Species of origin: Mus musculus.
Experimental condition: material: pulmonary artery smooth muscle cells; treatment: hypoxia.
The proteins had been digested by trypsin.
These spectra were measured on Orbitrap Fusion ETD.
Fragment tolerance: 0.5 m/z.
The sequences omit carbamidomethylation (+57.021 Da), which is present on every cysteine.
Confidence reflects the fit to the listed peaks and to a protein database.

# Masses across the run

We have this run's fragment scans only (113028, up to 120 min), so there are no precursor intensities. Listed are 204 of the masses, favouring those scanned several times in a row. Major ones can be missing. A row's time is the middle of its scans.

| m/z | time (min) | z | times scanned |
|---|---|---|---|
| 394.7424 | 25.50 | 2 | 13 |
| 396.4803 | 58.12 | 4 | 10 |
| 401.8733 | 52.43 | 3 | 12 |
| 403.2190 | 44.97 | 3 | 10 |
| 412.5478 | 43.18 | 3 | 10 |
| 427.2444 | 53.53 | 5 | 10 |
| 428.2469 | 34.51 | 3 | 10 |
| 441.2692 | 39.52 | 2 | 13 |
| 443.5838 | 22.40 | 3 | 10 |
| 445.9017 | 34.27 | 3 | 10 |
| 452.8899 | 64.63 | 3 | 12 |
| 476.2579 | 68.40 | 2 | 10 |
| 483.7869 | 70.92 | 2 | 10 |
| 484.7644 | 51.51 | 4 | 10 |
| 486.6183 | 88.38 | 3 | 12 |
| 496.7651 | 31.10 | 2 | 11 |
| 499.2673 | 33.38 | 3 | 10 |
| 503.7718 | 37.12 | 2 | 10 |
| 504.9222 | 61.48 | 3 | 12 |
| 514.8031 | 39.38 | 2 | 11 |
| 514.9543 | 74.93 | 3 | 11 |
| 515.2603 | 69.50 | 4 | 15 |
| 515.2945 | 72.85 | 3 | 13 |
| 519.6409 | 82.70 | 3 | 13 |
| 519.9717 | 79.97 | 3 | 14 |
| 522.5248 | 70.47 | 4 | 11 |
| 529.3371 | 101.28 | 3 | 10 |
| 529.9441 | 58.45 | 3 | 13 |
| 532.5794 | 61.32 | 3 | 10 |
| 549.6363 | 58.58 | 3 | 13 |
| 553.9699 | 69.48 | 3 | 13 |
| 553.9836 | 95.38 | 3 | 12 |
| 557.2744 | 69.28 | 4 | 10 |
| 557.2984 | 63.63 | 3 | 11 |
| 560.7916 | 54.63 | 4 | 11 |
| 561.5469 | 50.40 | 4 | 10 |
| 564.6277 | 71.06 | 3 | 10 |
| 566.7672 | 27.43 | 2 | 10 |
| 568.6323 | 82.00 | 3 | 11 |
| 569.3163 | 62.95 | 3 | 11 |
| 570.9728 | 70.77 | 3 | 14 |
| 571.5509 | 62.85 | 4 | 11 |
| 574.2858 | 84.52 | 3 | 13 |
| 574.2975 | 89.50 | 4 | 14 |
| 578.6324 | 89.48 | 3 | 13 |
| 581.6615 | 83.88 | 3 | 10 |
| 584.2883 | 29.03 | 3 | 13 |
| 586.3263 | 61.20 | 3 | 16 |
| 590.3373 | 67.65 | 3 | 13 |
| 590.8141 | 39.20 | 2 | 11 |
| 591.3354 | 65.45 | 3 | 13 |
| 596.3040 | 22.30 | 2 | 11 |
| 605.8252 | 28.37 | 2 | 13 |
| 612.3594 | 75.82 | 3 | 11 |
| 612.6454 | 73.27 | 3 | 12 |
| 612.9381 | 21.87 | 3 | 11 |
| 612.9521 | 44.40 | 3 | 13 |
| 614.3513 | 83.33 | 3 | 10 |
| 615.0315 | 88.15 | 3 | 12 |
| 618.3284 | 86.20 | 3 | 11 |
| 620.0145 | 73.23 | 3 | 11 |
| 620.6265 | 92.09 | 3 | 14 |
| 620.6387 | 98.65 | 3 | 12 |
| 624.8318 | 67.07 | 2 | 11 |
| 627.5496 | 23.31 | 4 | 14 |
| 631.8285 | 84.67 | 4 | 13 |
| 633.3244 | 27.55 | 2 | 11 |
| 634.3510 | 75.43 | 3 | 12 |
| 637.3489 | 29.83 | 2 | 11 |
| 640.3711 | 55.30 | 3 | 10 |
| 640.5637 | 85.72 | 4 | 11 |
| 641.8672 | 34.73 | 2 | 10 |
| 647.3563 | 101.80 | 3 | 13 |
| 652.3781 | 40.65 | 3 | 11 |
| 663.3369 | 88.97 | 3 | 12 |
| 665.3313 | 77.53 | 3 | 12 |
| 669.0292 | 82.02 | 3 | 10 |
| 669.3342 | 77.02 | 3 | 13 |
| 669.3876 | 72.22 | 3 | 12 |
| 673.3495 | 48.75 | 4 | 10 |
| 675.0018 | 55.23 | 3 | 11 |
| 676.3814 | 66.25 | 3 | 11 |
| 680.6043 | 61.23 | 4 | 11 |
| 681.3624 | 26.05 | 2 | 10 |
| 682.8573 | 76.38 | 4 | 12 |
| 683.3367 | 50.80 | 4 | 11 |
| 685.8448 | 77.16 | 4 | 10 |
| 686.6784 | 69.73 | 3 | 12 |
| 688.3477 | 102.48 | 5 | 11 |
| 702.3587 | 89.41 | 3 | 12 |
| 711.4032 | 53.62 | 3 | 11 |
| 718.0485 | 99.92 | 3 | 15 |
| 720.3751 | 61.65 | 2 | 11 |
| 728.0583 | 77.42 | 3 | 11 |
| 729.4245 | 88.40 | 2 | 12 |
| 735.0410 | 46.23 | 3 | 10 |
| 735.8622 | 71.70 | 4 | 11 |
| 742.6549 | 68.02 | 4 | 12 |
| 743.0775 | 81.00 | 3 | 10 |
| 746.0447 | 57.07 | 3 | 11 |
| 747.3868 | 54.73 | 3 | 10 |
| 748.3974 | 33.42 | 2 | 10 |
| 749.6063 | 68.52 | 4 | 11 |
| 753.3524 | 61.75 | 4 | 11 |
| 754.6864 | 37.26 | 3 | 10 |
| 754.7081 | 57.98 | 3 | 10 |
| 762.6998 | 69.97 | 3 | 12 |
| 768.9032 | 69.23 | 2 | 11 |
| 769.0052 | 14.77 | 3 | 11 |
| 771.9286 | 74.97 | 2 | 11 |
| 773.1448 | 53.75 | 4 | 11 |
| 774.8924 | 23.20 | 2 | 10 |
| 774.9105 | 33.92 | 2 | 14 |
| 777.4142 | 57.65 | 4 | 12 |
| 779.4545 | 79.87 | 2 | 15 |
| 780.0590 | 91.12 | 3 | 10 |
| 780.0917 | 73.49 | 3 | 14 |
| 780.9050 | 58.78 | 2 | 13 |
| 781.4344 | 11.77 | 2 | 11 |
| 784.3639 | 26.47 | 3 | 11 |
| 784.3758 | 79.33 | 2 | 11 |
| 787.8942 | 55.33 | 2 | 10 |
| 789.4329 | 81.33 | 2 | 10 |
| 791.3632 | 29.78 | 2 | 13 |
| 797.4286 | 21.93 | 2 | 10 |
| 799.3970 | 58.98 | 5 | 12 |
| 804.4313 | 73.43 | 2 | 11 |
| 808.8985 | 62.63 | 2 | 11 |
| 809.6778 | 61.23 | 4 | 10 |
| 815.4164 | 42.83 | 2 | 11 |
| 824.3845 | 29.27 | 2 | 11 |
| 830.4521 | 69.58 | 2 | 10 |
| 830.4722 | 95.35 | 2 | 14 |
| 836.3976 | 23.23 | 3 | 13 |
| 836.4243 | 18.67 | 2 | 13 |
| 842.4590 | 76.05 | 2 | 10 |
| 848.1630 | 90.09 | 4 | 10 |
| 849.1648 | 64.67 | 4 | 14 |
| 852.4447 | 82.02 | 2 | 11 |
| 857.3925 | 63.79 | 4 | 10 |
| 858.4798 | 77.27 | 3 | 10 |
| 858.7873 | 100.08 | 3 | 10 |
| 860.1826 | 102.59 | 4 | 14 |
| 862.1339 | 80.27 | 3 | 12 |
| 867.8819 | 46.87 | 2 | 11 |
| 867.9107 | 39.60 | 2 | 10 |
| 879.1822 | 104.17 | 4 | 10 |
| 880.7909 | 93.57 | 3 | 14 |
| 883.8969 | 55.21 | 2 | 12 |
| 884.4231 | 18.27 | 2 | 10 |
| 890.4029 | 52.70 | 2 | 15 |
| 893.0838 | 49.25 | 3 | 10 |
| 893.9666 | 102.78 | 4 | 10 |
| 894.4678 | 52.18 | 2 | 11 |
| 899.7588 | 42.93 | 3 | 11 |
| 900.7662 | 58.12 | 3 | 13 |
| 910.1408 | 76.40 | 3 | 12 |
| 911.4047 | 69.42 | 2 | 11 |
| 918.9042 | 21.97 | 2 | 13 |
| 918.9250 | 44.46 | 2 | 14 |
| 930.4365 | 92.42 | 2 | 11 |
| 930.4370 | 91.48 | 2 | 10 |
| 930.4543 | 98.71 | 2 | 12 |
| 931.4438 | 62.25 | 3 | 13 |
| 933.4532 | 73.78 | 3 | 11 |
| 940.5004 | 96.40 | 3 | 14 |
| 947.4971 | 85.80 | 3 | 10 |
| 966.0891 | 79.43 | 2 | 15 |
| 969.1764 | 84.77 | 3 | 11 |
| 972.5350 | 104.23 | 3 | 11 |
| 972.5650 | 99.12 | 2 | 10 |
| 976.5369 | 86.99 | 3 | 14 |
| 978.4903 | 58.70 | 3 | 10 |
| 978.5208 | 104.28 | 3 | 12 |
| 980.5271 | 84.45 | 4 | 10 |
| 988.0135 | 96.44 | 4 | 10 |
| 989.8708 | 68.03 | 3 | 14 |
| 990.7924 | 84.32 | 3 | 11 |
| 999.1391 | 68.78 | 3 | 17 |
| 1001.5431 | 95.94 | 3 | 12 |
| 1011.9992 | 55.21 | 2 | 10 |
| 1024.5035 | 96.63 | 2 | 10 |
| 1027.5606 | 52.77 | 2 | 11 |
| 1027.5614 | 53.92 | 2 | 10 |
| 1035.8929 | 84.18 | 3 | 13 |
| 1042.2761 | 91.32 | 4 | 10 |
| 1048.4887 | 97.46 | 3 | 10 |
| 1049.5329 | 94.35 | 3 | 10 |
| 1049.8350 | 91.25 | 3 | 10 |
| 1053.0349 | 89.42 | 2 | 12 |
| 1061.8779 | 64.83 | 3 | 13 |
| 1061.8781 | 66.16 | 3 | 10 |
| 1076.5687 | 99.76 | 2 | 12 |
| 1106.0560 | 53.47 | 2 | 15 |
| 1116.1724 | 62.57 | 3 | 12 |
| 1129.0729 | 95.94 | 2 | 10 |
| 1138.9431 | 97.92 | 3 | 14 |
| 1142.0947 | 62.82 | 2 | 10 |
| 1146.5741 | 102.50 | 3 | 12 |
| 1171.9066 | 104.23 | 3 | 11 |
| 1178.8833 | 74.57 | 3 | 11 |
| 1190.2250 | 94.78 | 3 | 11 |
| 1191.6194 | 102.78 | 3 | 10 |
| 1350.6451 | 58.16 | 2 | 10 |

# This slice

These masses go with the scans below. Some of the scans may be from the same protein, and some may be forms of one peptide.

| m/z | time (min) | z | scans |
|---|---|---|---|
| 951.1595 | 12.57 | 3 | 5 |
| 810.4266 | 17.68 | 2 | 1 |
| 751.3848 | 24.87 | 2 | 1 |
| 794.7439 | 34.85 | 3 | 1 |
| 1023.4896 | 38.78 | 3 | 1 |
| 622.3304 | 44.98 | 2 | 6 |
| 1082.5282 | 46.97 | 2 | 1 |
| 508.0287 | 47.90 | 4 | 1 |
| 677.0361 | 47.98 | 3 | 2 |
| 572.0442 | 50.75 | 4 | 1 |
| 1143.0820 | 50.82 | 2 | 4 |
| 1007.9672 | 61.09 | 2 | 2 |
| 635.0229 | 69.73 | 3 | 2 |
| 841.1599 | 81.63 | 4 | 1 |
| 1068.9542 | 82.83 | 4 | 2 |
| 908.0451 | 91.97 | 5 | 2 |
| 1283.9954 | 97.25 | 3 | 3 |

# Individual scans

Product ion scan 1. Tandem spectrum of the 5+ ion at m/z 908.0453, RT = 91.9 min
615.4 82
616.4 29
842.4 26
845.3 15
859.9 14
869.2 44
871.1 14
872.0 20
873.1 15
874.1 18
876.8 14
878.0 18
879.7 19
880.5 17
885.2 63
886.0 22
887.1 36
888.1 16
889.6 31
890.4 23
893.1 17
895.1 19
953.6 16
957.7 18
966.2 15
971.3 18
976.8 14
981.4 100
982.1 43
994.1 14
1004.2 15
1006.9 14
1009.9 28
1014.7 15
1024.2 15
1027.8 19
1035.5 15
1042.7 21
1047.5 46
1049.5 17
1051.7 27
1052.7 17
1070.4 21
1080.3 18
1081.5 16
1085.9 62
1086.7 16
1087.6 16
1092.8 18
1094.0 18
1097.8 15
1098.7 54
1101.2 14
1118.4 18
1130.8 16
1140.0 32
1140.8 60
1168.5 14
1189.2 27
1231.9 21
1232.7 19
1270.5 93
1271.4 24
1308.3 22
Peptide candidates:
1) IGYPDDIISNENKLNNEYLELNYREDEYFENIIQNLK isolated at M+1 0.40
2) IGYPDDIISNENKLN(deam)NEYLELNYREDEYFENIIQNLK 0.05
3) IGYPDDIISNEN(deam)KLNNEYLELNYREDEYFENIIQNLK 0.05
4) IGYPDDIISNENKLNN(deam)EYLELNYREDEYFENIIQNLK 0.05
Ion assignments, taking the likeliest candidate: 615.4 -> y5 | 1047.5 -> b18++ | 1140.0 -> b28+++ | 616.4 -> y5 isotope | 842.4 -> y7 | 1070.4 -> b10-H2O

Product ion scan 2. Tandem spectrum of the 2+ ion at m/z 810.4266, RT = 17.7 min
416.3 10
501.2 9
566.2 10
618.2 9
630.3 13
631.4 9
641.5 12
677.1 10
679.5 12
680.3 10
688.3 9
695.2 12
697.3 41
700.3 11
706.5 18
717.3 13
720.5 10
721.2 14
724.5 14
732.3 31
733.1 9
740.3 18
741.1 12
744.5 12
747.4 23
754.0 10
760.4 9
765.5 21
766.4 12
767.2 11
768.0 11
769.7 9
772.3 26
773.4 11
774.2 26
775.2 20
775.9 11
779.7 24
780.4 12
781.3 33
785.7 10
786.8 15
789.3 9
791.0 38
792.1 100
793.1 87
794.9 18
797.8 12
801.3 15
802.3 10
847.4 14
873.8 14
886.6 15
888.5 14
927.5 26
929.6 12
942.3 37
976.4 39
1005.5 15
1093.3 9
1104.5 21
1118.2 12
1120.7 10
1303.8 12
Peptide candidates:
1) LLSAMKEDAAASKER 0.99
Ion assignments: 697.3 -> y13++ | 976.4 -> y9 | 942.3 -> b9-NH3 | 732.3 -> y7 | 1104.5 -> y10 | 801.3 -> p-H2O++ | 888.5 -> b8 | 847.4 -> y8 | 754.0 -> y14++ | 501.2 -> y4-H2O | 618.2 -> y11++

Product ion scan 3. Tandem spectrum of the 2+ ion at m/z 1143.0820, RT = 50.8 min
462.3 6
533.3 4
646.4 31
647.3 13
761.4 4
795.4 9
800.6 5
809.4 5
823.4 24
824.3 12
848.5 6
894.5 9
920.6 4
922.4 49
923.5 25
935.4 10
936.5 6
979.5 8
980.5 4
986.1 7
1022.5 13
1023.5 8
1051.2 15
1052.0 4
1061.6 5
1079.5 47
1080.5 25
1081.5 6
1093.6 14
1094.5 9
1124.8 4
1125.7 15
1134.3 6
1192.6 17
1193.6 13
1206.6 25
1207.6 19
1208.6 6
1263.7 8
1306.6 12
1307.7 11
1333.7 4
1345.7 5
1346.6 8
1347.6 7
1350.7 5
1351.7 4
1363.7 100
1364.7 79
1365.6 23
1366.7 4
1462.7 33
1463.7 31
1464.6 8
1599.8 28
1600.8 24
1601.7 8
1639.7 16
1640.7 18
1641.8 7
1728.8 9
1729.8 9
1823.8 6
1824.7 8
Peptide candidates:
1) LAMLQEHVGNLGSSSDLASTVR 0.99
Ion assignments: 1363.7 -> y14 | 1364.7 -> y14 isotope | 922.4 -> b8 | 1079.5 -> y11 | 1462.7 -> y15 | 1463.7 -> y15 isotope | 646.4 -> y6 | 1599.8 -> y16 | 1080.5 -> y11 isotope | 1206.6 -> b11 | 923.5 -> b8 isotope | 1600.8 -> y16 isotope | 823.4 -> b7 | 1207.6 -> b11 isotope | 1640.7 -> b16 isotope | 1192.6 -> y12 | 1639.7 -> b16 | 1051.2 -> y20++ | 1093.6 -> b10 | 1022.5 -> y10 | 1193.6 -> y12 isotope | 647.3 -> y6 isotope | 1306.6 -> y13 | 824.3 -> b7 isotope | 1307.7 -> y13 isotope | 935.4 -> y9 | 894.5 -> a8 | 1729.8 -> y17 isotope | 795.4 -> a7 | 1728.8 -> y17 | 1094.5 -> b10 isotope | 979.5 -> b9 | 1023.5 -> y10 isotope | 1263.7 -> b12 | 1346.6 -> y14-NH3 | 1824.7 -> b18 isotope | 1347.6 -> y14-NH3 isotope | 1823.8 -> b18 | 848.5 -> y8 | 936.5 -> y9 isotope | 462.3 -> y4 | 800.6 -> y16++ | 1350.7 -> b13 | 1345.7 -> y14-H2O | 1061.6 -> y11-H2O | 980.5 -> b9 isotope | 1351.7 -> b13 isotope | 761.4 -> y7 | 533.3 -> y5 | 1333.7 -> b13-NH3

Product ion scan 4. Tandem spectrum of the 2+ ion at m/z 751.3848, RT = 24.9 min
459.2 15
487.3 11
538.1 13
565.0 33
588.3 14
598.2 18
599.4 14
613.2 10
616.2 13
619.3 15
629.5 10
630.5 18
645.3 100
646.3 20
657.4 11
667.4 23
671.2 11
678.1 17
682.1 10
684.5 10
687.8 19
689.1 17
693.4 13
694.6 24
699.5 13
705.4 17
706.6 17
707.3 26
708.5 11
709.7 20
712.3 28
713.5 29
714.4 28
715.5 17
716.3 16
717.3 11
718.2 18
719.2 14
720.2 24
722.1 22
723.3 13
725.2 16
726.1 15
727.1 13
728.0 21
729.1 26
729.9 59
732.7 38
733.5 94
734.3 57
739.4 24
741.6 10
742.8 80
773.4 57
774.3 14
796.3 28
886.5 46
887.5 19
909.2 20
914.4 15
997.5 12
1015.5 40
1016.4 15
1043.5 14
Peptide candidates:
1) GSNDLEIKGEGNIR 0.99
Ion assignments: 645.3 -> y6 | 742.8 -> p-H2O++ | 773.4 -> y7 | 886.5 -> y8 | 1015.5 -> y9 | 565.0 -> y10++ | 712.3 -> b7-NH3 | 646.3 -> y6 isotope | 887.5 -> y8 isotope | 598.2 -> b6-H2O | 1016.4 -> y9 isotope | 459.2 -> y4 | 914.4 -> b9 | 1043.5 -> b10 | 588.3 -> y5 | 774.3 -> y7 isotope | 616.2 -> b6 | 997.5 -> y9-H2O | 487.3 -> b5

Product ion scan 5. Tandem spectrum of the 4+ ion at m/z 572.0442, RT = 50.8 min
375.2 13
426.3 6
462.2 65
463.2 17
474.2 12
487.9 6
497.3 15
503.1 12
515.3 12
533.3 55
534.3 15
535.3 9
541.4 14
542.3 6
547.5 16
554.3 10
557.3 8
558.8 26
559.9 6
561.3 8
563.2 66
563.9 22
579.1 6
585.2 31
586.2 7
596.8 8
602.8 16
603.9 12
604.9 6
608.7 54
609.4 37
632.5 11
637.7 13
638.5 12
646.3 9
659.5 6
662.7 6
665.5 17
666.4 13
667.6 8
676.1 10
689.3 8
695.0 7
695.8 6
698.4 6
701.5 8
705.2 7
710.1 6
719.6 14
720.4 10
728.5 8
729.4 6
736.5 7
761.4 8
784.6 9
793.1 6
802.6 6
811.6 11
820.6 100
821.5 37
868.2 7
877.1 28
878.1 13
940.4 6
Same neutral mass as scan 3, in a different charge state and at about the same time. Recurring here: scan 3's y4, y5, y6 and y7.
Peptide candidates:
1) LAMLQEHVGNLGSSSDLASTVR 0.99
Ion assignments: 820.6 -> b16++ | 462.2 -> y4 | 533.3 -> y5 | 877.1 -> b17++ | 463.2 -> y4 isotope | 547.5 -> b10++ | 534.3 -> y5 isotope | 719.6 -> b14++ | 375.2 -> y3 | 515.3 -> y5-H2O | 632.5 -> b12++ | 811.6 -> b16-H2O++ | 676.1 -> b13++ | 646.3 -> y6 | 596.8 -> y12++ | 557.3 -> b5 | 761.4 -> y7

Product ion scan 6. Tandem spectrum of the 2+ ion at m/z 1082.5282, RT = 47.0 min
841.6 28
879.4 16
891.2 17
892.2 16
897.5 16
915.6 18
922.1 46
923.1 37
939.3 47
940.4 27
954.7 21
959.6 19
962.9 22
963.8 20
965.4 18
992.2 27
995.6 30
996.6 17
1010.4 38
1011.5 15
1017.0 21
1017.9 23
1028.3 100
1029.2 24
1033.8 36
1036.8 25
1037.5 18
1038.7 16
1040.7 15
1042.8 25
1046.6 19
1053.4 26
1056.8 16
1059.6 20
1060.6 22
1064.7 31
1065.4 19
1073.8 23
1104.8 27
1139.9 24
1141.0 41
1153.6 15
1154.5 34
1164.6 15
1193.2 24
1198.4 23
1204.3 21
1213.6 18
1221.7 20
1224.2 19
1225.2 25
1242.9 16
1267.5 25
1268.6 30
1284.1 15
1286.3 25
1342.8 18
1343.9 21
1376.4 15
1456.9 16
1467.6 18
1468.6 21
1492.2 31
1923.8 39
Peptide candidates:
1) HTESLESLLSKSQEYEQR 0.90
Ion assignments: 939.3 -> y7 | 1010.4 -> b9 | 1154.5 -> y9 | 995.6 -> b17++ | 940.4 -> y7 isotope | 1267.5 -> y10 | 1467.6 -> y12 | 897.5 -> b8 | 879.4 -> b8-H2O | 1011.5 -> b9 isotope

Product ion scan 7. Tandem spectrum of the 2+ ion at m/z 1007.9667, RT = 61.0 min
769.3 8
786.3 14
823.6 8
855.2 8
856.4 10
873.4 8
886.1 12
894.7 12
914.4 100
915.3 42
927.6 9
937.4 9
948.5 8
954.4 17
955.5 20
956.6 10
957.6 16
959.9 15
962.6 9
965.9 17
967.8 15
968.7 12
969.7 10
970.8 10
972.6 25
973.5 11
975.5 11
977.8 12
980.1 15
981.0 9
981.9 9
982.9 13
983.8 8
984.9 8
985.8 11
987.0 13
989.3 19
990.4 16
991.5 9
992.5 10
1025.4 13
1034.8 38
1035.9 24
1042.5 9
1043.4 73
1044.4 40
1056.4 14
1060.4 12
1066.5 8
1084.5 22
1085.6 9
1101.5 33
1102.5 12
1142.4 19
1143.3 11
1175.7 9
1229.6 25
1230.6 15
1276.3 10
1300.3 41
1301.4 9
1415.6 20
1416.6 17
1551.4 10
Peptide candidates:
1) LIQNMDASVEPCTDFFK 0.90
Ion assignments: 914.4 -> y7 | 1043.4 -> y8 | 915.3 -> y7 isotope | 1044.4 -> y8 isotope | 1101.5 -> b10 | 1229.6 -> y10 | 972.6 -> b9 | 1084.5 -> b10-NH3 | 1415.6 -> y12 | 955.5 -> b9-NH3 | 1142.4 -> y9 | 1416.6 -> y12 isotope | 954.4 -> b9-H2O | 1230.6 -> y10 isotope | 786.3 -> b7 | 1025.4 -> y8-H2O | 1102.5 -> b10 isotope | 1143.3 -> y9 isotope | 973.5 -> b9 isotope | 956.6 -> b9-NH3 isotope | 856.4 -> b8-NH3 | 1085.6 -> b10-NH3 isotope | 769.3 -> b7-NH3 | 873.4 -> b8

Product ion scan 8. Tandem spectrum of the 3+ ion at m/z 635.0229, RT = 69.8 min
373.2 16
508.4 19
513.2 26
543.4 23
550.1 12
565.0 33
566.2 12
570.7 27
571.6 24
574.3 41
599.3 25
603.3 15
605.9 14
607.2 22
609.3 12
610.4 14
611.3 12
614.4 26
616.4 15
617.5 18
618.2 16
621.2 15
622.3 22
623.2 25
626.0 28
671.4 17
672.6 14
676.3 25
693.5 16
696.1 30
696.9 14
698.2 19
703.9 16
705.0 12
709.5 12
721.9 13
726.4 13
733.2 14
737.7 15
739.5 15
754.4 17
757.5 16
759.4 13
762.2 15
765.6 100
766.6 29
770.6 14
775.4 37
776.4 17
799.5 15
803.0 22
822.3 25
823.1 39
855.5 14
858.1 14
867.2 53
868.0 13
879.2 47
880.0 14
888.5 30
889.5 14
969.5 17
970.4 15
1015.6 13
Peptide candidates:
1) GIQDVYVLSEQQGLLLK 0.99
Ion assignments: 765.6 -> b14++ | 867.2 -> y15++ | 879.2 -> b16++ | 775.4 -> b7 | 565.0 -> y10++ | 888.5 -> b8 | 696.1 -> y12++ | 513.2 -> b5 | 614.4 -> y11++ | 676.3 -> b6 | 543.4 -> y5 | 803.0 -> y14++ | 508.4 -> y9++ | 671.4 -> y6 | 776.4 -> b7 isotope | 373.2 -> y3 | 799.5 -> y7 | 889.5 -> b8 isotope | 1015.6 -> y9 | 709.5 -> b13++

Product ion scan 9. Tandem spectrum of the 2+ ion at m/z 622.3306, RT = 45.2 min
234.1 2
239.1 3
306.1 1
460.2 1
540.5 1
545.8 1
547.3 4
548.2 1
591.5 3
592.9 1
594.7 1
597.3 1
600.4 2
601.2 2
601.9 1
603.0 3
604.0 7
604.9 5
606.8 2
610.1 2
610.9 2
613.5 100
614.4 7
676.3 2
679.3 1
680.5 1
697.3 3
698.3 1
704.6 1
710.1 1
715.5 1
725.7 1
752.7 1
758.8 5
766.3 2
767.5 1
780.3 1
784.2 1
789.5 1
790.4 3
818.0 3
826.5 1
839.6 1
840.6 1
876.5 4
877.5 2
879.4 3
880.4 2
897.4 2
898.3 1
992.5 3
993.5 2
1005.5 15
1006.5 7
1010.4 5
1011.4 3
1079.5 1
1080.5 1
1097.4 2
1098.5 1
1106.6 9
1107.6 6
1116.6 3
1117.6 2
Compared with scan 6, the neutral mass is about 920.40 Da lighter. Shared peaks include that scan's b8 and b9. Shifted by that mass: that scan's y9 to 234.1 (y2 here), y12 to 547.3 (y5 here).
Peptide candidates:
1) HTESLESLLSK 0.99
Ion assignments: 613.5 -> p-H2O++ | 1005.5 -> y9 | 1106.6 -> y10 | 1006.5 -> y9 isotope | 1107.6 -> y10 isotope | 1010.4 -> b9 | 876.5 -> y8 | 547.3 -> y5 | 239.1 -> b2 | 992.5 -> b9-H2O | 1011.4 -> b9 isotope | 879.4 -> b8-H2O | 697.3 -> b6 | 897.4 -> b8 | 234.1 -> y2 | 877.5 -> y8 isotope | 676.3 -> y6 | 993.5 -> b9-H2O isotope | 880.4 -> b8-H2O isotope | 548.2 -> y5 isotope | 898.3 -> b8 isotope | 698.3 -> b6 isotope

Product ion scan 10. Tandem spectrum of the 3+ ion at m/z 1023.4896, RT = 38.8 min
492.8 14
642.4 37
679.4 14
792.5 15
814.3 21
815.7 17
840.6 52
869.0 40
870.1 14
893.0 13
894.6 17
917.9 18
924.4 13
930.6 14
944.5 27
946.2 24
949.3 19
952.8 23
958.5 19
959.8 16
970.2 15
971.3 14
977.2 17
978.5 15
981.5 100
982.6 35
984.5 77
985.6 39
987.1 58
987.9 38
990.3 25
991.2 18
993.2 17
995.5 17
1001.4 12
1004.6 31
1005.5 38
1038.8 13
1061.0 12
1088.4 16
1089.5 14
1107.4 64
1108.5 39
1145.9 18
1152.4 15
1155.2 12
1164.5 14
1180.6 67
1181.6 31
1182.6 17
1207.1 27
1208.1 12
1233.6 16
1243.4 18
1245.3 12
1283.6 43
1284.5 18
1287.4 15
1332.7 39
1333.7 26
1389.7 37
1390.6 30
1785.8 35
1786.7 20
Peptide candidates:
1) GPQGLQGQQGGVGPAGPP(ox)GEP(ox)GEP(ox)GPMGPIGSR 0.35
Ion assignments: 981.5 -> y21++ | 984.5 -> y10 | 1107.4 -> b12 | 840.6 -> y17++ | 1283.6 -> y13 | 869.0 -> y18++ | 1332.7 -> b15 | 985.6 -> y10 isotope | 1108.5 -> b12 isotope | 1389.7 -> b16 | 642.4 -> y13++ | 1785.8 -> b20 | 1390.6 -> b16 isotope | 1207.1 -> y26-H2O++ | 1333.7 -> b15 isotope | 952.8 -> y20++ | 814.3 -> y8 | 1786.7 -> b20 isotope | 1284.5 -> y13 isotope | 894.6 -> b9 | 1088.4 -> y24++ | 1152.4 -> y25++ or y12-H2O | 978.5 -> b22++ | 492.8 -> y10++ | 1164.5 -> b13

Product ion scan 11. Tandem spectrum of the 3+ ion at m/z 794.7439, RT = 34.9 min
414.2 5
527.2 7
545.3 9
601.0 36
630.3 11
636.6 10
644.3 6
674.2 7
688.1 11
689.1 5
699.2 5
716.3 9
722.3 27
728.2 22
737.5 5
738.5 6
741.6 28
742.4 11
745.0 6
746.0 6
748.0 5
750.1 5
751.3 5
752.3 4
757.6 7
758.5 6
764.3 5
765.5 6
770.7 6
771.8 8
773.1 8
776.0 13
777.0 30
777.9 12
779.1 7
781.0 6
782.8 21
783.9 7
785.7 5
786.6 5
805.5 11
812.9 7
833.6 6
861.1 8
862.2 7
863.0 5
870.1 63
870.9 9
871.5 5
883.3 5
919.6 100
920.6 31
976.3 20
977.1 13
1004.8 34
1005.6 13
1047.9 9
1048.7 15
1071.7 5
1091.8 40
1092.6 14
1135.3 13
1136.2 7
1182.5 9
Peptide candidates:
1) ISSSGIVEQPLAPADKTPGTEER 0.99
Ion assignments: 919.6 -> y17++ | 870.1 -> y16++ | 1091.8 -> y21++ | 601.0 -> y11++ | 1004.8 -> y19++ | 741.6 -> y14++ | 728.2 -> y21+++ | 976.3 -> y18++ | 1135.3 -> y22++ | 688.1 -> y6 | 805.5 -> y15++ | 636.6 -> y12++ | 1047.9 -> y20++ | 545.3 -> b6 | 1182.5 -> b12 | 861.1 -> y16-H2O++ | 527.2 -> b6-H2O | 644.3 -> b7 | 414.2 -> b5-H2O | 689.1 -> y6 isotope

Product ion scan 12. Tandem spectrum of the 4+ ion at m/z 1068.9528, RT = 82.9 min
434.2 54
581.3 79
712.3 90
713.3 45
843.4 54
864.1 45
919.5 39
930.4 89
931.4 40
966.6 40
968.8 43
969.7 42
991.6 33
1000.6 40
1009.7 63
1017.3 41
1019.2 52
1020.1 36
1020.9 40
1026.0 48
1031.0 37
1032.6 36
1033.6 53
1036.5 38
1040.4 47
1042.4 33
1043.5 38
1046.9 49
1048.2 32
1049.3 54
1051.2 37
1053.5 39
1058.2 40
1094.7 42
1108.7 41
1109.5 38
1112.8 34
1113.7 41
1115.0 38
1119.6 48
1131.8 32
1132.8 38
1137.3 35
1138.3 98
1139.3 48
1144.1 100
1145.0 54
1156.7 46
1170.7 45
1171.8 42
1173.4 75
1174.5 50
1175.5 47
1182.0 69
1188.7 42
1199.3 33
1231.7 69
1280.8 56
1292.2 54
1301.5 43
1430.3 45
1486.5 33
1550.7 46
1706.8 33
Peptide candidates:
1) EGVMEFLLANHPLDCPICDQGGECDLQDQSMMFGSDR isolated at M+1 0.60
2) EGVMEFLLAN(deam)HPLDCPICDQGGECDLQDQSMMFGSDR 0.15
3) EGVMEFLLANHPLDCPICDQ(deam)GGECDLQDQSMMFGSDR 0.10
Ion assignments, taking the likeliest candidate: 712.3 -> y6 | 930.4 -> y8 | 581.3 -> y5 | 1173.4 -> y10 | 1292.2 -> b23++ | 1049.3 -> b18++ | 434.2 -> y4 | 843.4 -> y7 | 1174.5 -> y10 isotope | 1170.7 -> b20++ | 713.3 -> y6 isotope | 864.1 -> b15++ | 1301.5 -> y11 | 931.4 -> y8 isotope | 919.5 -> b8 | 1031.0 -> y18++ | 1486.5 -> b26++ | 1199.3 -> b21++

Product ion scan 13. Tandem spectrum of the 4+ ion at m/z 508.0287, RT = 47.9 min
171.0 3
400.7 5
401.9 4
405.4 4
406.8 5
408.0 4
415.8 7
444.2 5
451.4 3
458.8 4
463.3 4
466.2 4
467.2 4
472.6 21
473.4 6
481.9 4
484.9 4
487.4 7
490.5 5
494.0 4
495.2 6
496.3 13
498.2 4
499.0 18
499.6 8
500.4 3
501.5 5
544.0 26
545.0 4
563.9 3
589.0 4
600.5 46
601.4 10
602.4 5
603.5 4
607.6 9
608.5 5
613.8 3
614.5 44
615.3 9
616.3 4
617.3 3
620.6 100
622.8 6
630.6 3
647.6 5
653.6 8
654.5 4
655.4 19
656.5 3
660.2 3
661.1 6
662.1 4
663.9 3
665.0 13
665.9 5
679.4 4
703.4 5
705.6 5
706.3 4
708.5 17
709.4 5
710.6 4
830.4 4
Peptide candidates:
1) AVKEGESELNRISEVLQK 0.99
Ion assignments: 620.6 -> y16+++ | 600.5 -> y10++ | 614.5 -> b6 | 544.0 -> y9++ | 472.6 -> b9++ or y12+++ | 708.5 -> y12++ | 665.0 -> y11++ | 607.6 -> b11++ | 615.3 -> b6 isotope | 487.4 -> y4 | 703.4 -> y6 | 830.4 -> b8 | 171.0 -> b2

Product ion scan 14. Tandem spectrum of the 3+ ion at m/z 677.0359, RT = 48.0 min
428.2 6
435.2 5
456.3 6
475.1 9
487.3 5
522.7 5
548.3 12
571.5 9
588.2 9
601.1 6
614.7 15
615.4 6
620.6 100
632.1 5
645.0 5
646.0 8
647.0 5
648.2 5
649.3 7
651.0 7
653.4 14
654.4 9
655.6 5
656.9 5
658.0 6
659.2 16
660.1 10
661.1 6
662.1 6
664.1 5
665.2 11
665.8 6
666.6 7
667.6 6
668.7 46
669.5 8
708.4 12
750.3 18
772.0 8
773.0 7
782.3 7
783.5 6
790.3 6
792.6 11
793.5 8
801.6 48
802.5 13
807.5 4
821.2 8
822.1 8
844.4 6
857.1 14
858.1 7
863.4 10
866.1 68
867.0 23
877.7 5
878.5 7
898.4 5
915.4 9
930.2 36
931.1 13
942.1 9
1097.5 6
The same neutral mass as scan 13, at another charge and at about the same time. The peaks in common include that scan's y4, y11++, y12++ and y16+++.
Peptide candidates:
1) AVKEGESELNRISEVLQK 0.99
Ion assignments: 620.6 -> y16+++ | 866.1 -> y15++ | 801.6 -> y14++ | 930.2 -> y16++ | 857.1 -> y15-H2O++ | 708.4 -> y12++ | 548.3 -> b15+++ | 665.2 -> y11++ | 792.6 -> y14-H2O++ | 942.1 -> b17++ | 772.0 -> b14++ | 428.2 -> b4 | 487.3 -> y4 | 664.1 -> b12++

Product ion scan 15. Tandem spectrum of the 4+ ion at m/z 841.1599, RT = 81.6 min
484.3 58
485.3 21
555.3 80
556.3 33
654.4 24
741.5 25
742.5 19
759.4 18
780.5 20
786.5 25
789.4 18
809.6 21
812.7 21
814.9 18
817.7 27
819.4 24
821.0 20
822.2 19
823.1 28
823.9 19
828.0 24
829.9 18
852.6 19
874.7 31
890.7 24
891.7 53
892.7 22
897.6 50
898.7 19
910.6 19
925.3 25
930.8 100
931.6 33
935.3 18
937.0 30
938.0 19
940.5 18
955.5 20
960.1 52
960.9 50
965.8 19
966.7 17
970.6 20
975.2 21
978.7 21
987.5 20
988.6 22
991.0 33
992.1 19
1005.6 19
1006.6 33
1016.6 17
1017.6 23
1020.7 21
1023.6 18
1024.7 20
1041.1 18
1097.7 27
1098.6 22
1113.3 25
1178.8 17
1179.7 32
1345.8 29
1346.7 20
Peptide candidates:
1) GKNQAFIEMNTEEAANTMVNYYTSVAPVLR 0.90
Ion assignments: 555.3 -> y5 | 484.3 -> y4 | 991.0 -> b18++ | 556.3 -> y5 isotope | 874.7 -> b16++ | 817.7 -> b15++ | 1097.7 -> b20++ | 741.5 -> y7 | 925.3 -> b17++ | 654.4 -> y6 | 485.3 -> y4 isotope | 987.5 -> y9-H2O | 1005.6 -> y9 | 759.4 -> b7 | 935.3 -> y17++

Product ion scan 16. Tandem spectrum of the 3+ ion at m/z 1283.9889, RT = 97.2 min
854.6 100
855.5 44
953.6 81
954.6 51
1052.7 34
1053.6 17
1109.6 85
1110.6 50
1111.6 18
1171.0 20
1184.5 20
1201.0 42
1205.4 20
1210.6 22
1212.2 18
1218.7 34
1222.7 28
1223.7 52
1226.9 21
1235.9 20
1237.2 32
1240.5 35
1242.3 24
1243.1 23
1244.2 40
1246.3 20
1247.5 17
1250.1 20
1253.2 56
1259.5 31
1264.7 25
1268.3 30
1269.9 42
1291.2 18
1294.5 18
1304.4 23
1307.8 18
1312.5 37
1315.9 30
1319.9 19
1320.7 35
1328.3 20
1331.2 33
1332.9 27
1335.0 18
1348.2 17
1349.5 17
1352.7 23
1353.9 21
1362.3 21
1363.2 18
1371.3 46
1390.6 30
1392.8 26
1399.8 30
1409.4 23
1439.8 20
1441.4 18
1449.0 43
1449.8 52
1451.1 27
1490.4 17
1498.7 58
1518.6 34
Peptide candidates:
1) TGEEWLVTVQ(deam)DTEAHVPDVYEEVLGVVPITTLGPR 0.60
Ion assignments: 854.6 -> y8 | 1109.6 -> y11 | 953.6 -> y9 | 1498.7 -> b27++ | 954.6 -> y9 isotope | 1110.6 -> y11 isotope | 1371.3 -> b24++ | 855.5 -> y8 isotope | 1201.0 -> b21++ | 1052.7 -> y10 | 1518.6 -> y28++ | 1259.5 -> b11 | 1399.8 -> b25++ | 1390.6 -> b25-H2O++ | 1222.7 -> y12 | 1362.3 -> b24-H2O++ | 1053.6 -> y10 isotope

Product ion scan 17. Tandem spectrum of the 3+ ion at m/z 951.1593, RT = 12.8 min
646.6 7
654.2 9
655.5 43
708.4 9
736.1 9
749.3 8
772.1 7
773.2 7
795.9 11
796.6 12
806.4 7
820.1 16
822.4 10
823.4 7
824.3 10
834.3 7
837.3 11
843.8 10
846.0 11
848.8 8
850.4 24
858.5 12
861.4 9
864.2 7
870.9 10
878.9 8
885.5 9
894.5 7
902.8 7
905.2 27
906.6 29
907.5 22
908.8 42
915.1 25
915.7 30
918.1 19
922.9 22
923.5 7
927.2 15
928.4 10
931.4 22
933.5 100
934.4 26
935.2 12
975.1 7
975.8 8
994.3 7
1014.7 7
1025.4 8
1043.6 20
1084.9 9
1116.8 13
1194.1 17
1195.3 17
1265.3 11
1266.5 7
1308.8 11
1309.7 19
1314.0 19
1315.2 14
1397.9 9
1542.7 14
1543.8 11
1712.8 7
Peptide candidates:
1) KPPAAPQQPQPPAPHPPQHPQNQAHR 0.90
Ion assignments: 933.5 -> b18++ | 908.8 -> y25+++ | 905.2 -> y16++ | 850.4 -> y7 | 1043.6 -> b10 | 1309.7 -> y11 | 1314.0 -> y24++ | 1194.1 -> y21++ | 1542.7 -> b15 | 796.6 -> y21+++ | 1265.3 -> y23++ | 1308.8 -> b13 | 1025.4 -> b10-H2O | 772.1 -> b15++

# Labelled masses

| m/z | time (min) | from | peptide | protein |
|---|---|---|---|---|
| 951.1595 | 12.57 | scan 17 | KPPAAPQQPQPPAPHPPQHPQNQAHR | Ckap4 |
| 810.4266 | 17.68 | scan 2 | LLSAMKEDAAASKER | Ktn1 |
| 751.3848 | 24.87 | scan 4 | GSNDLEIKGEGNIR | Col5a2 |
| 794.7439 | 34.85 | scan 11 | ISSSGIVEQPLAPADKTPGTEER | Tmtc3 |
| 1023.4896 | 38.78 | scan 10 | GPQGLQGQQGGVGPAGPP(ox)GEP(ox)GEP(ox)GPMGPIGSR (only a guess) | Col5a2, if the peptide is right |
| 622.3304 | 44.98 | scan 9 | HTESLESLLSK | Ckap4 |
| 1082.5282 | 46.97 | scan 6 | HTESLESLLSKSQEYEQR | Ckap4 |
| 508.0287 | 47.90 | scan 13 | AVKEGESELNRISEVLQK | Ckap4 |
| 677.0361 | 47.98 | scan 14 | AVKEGESELNRISEVLQK | Ckap4 |
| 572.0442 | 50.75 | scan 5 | LAMLQEHVGNLGSSSDLASTVR | Ckap4 |
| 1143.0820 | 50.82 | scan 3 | LAMLQEHVGNLGSSSDLASTVR | Ckap4 |
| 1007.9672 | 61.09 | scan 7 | LIQNMDASVEPCTDFFK | Mme |
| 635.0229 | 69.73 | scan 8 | GIQDVYVLSEQQGLLLK | Mvp |
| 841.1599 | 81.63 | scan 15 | GKNQAFIEMNTEEAANTMVNYYTSVAPVLR | Ptbp1 |
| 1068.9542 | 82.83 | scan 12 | EGVMEFLLANHPLDCPICDQGGECDLQDQSMMFGSDR isolated at M+1 (modification uncertain) | Ndufs1 |
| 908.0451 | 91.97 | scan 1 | IGYPDDIISNENKLNNEYLELNYREDEYFENIIQNLK isolated at M+1 (only a guess) | Mme, if the peptide is right |
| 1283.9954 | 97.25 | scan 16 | TGEEWLVTVQ(deam)DTEAHVPDVYEEVLGVVPITTLGPR (uncertain) | Mvp, if the peptide is right |

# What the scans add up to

- Scans 3, 5, 6, 9, 13, 14 and 17: 5 peptides of Cytoskeleton-associated protein 4 (Ckap4, Q8BMK4). These scans cover residues 35-60, 168-185 and 410-449 of its 575 residues.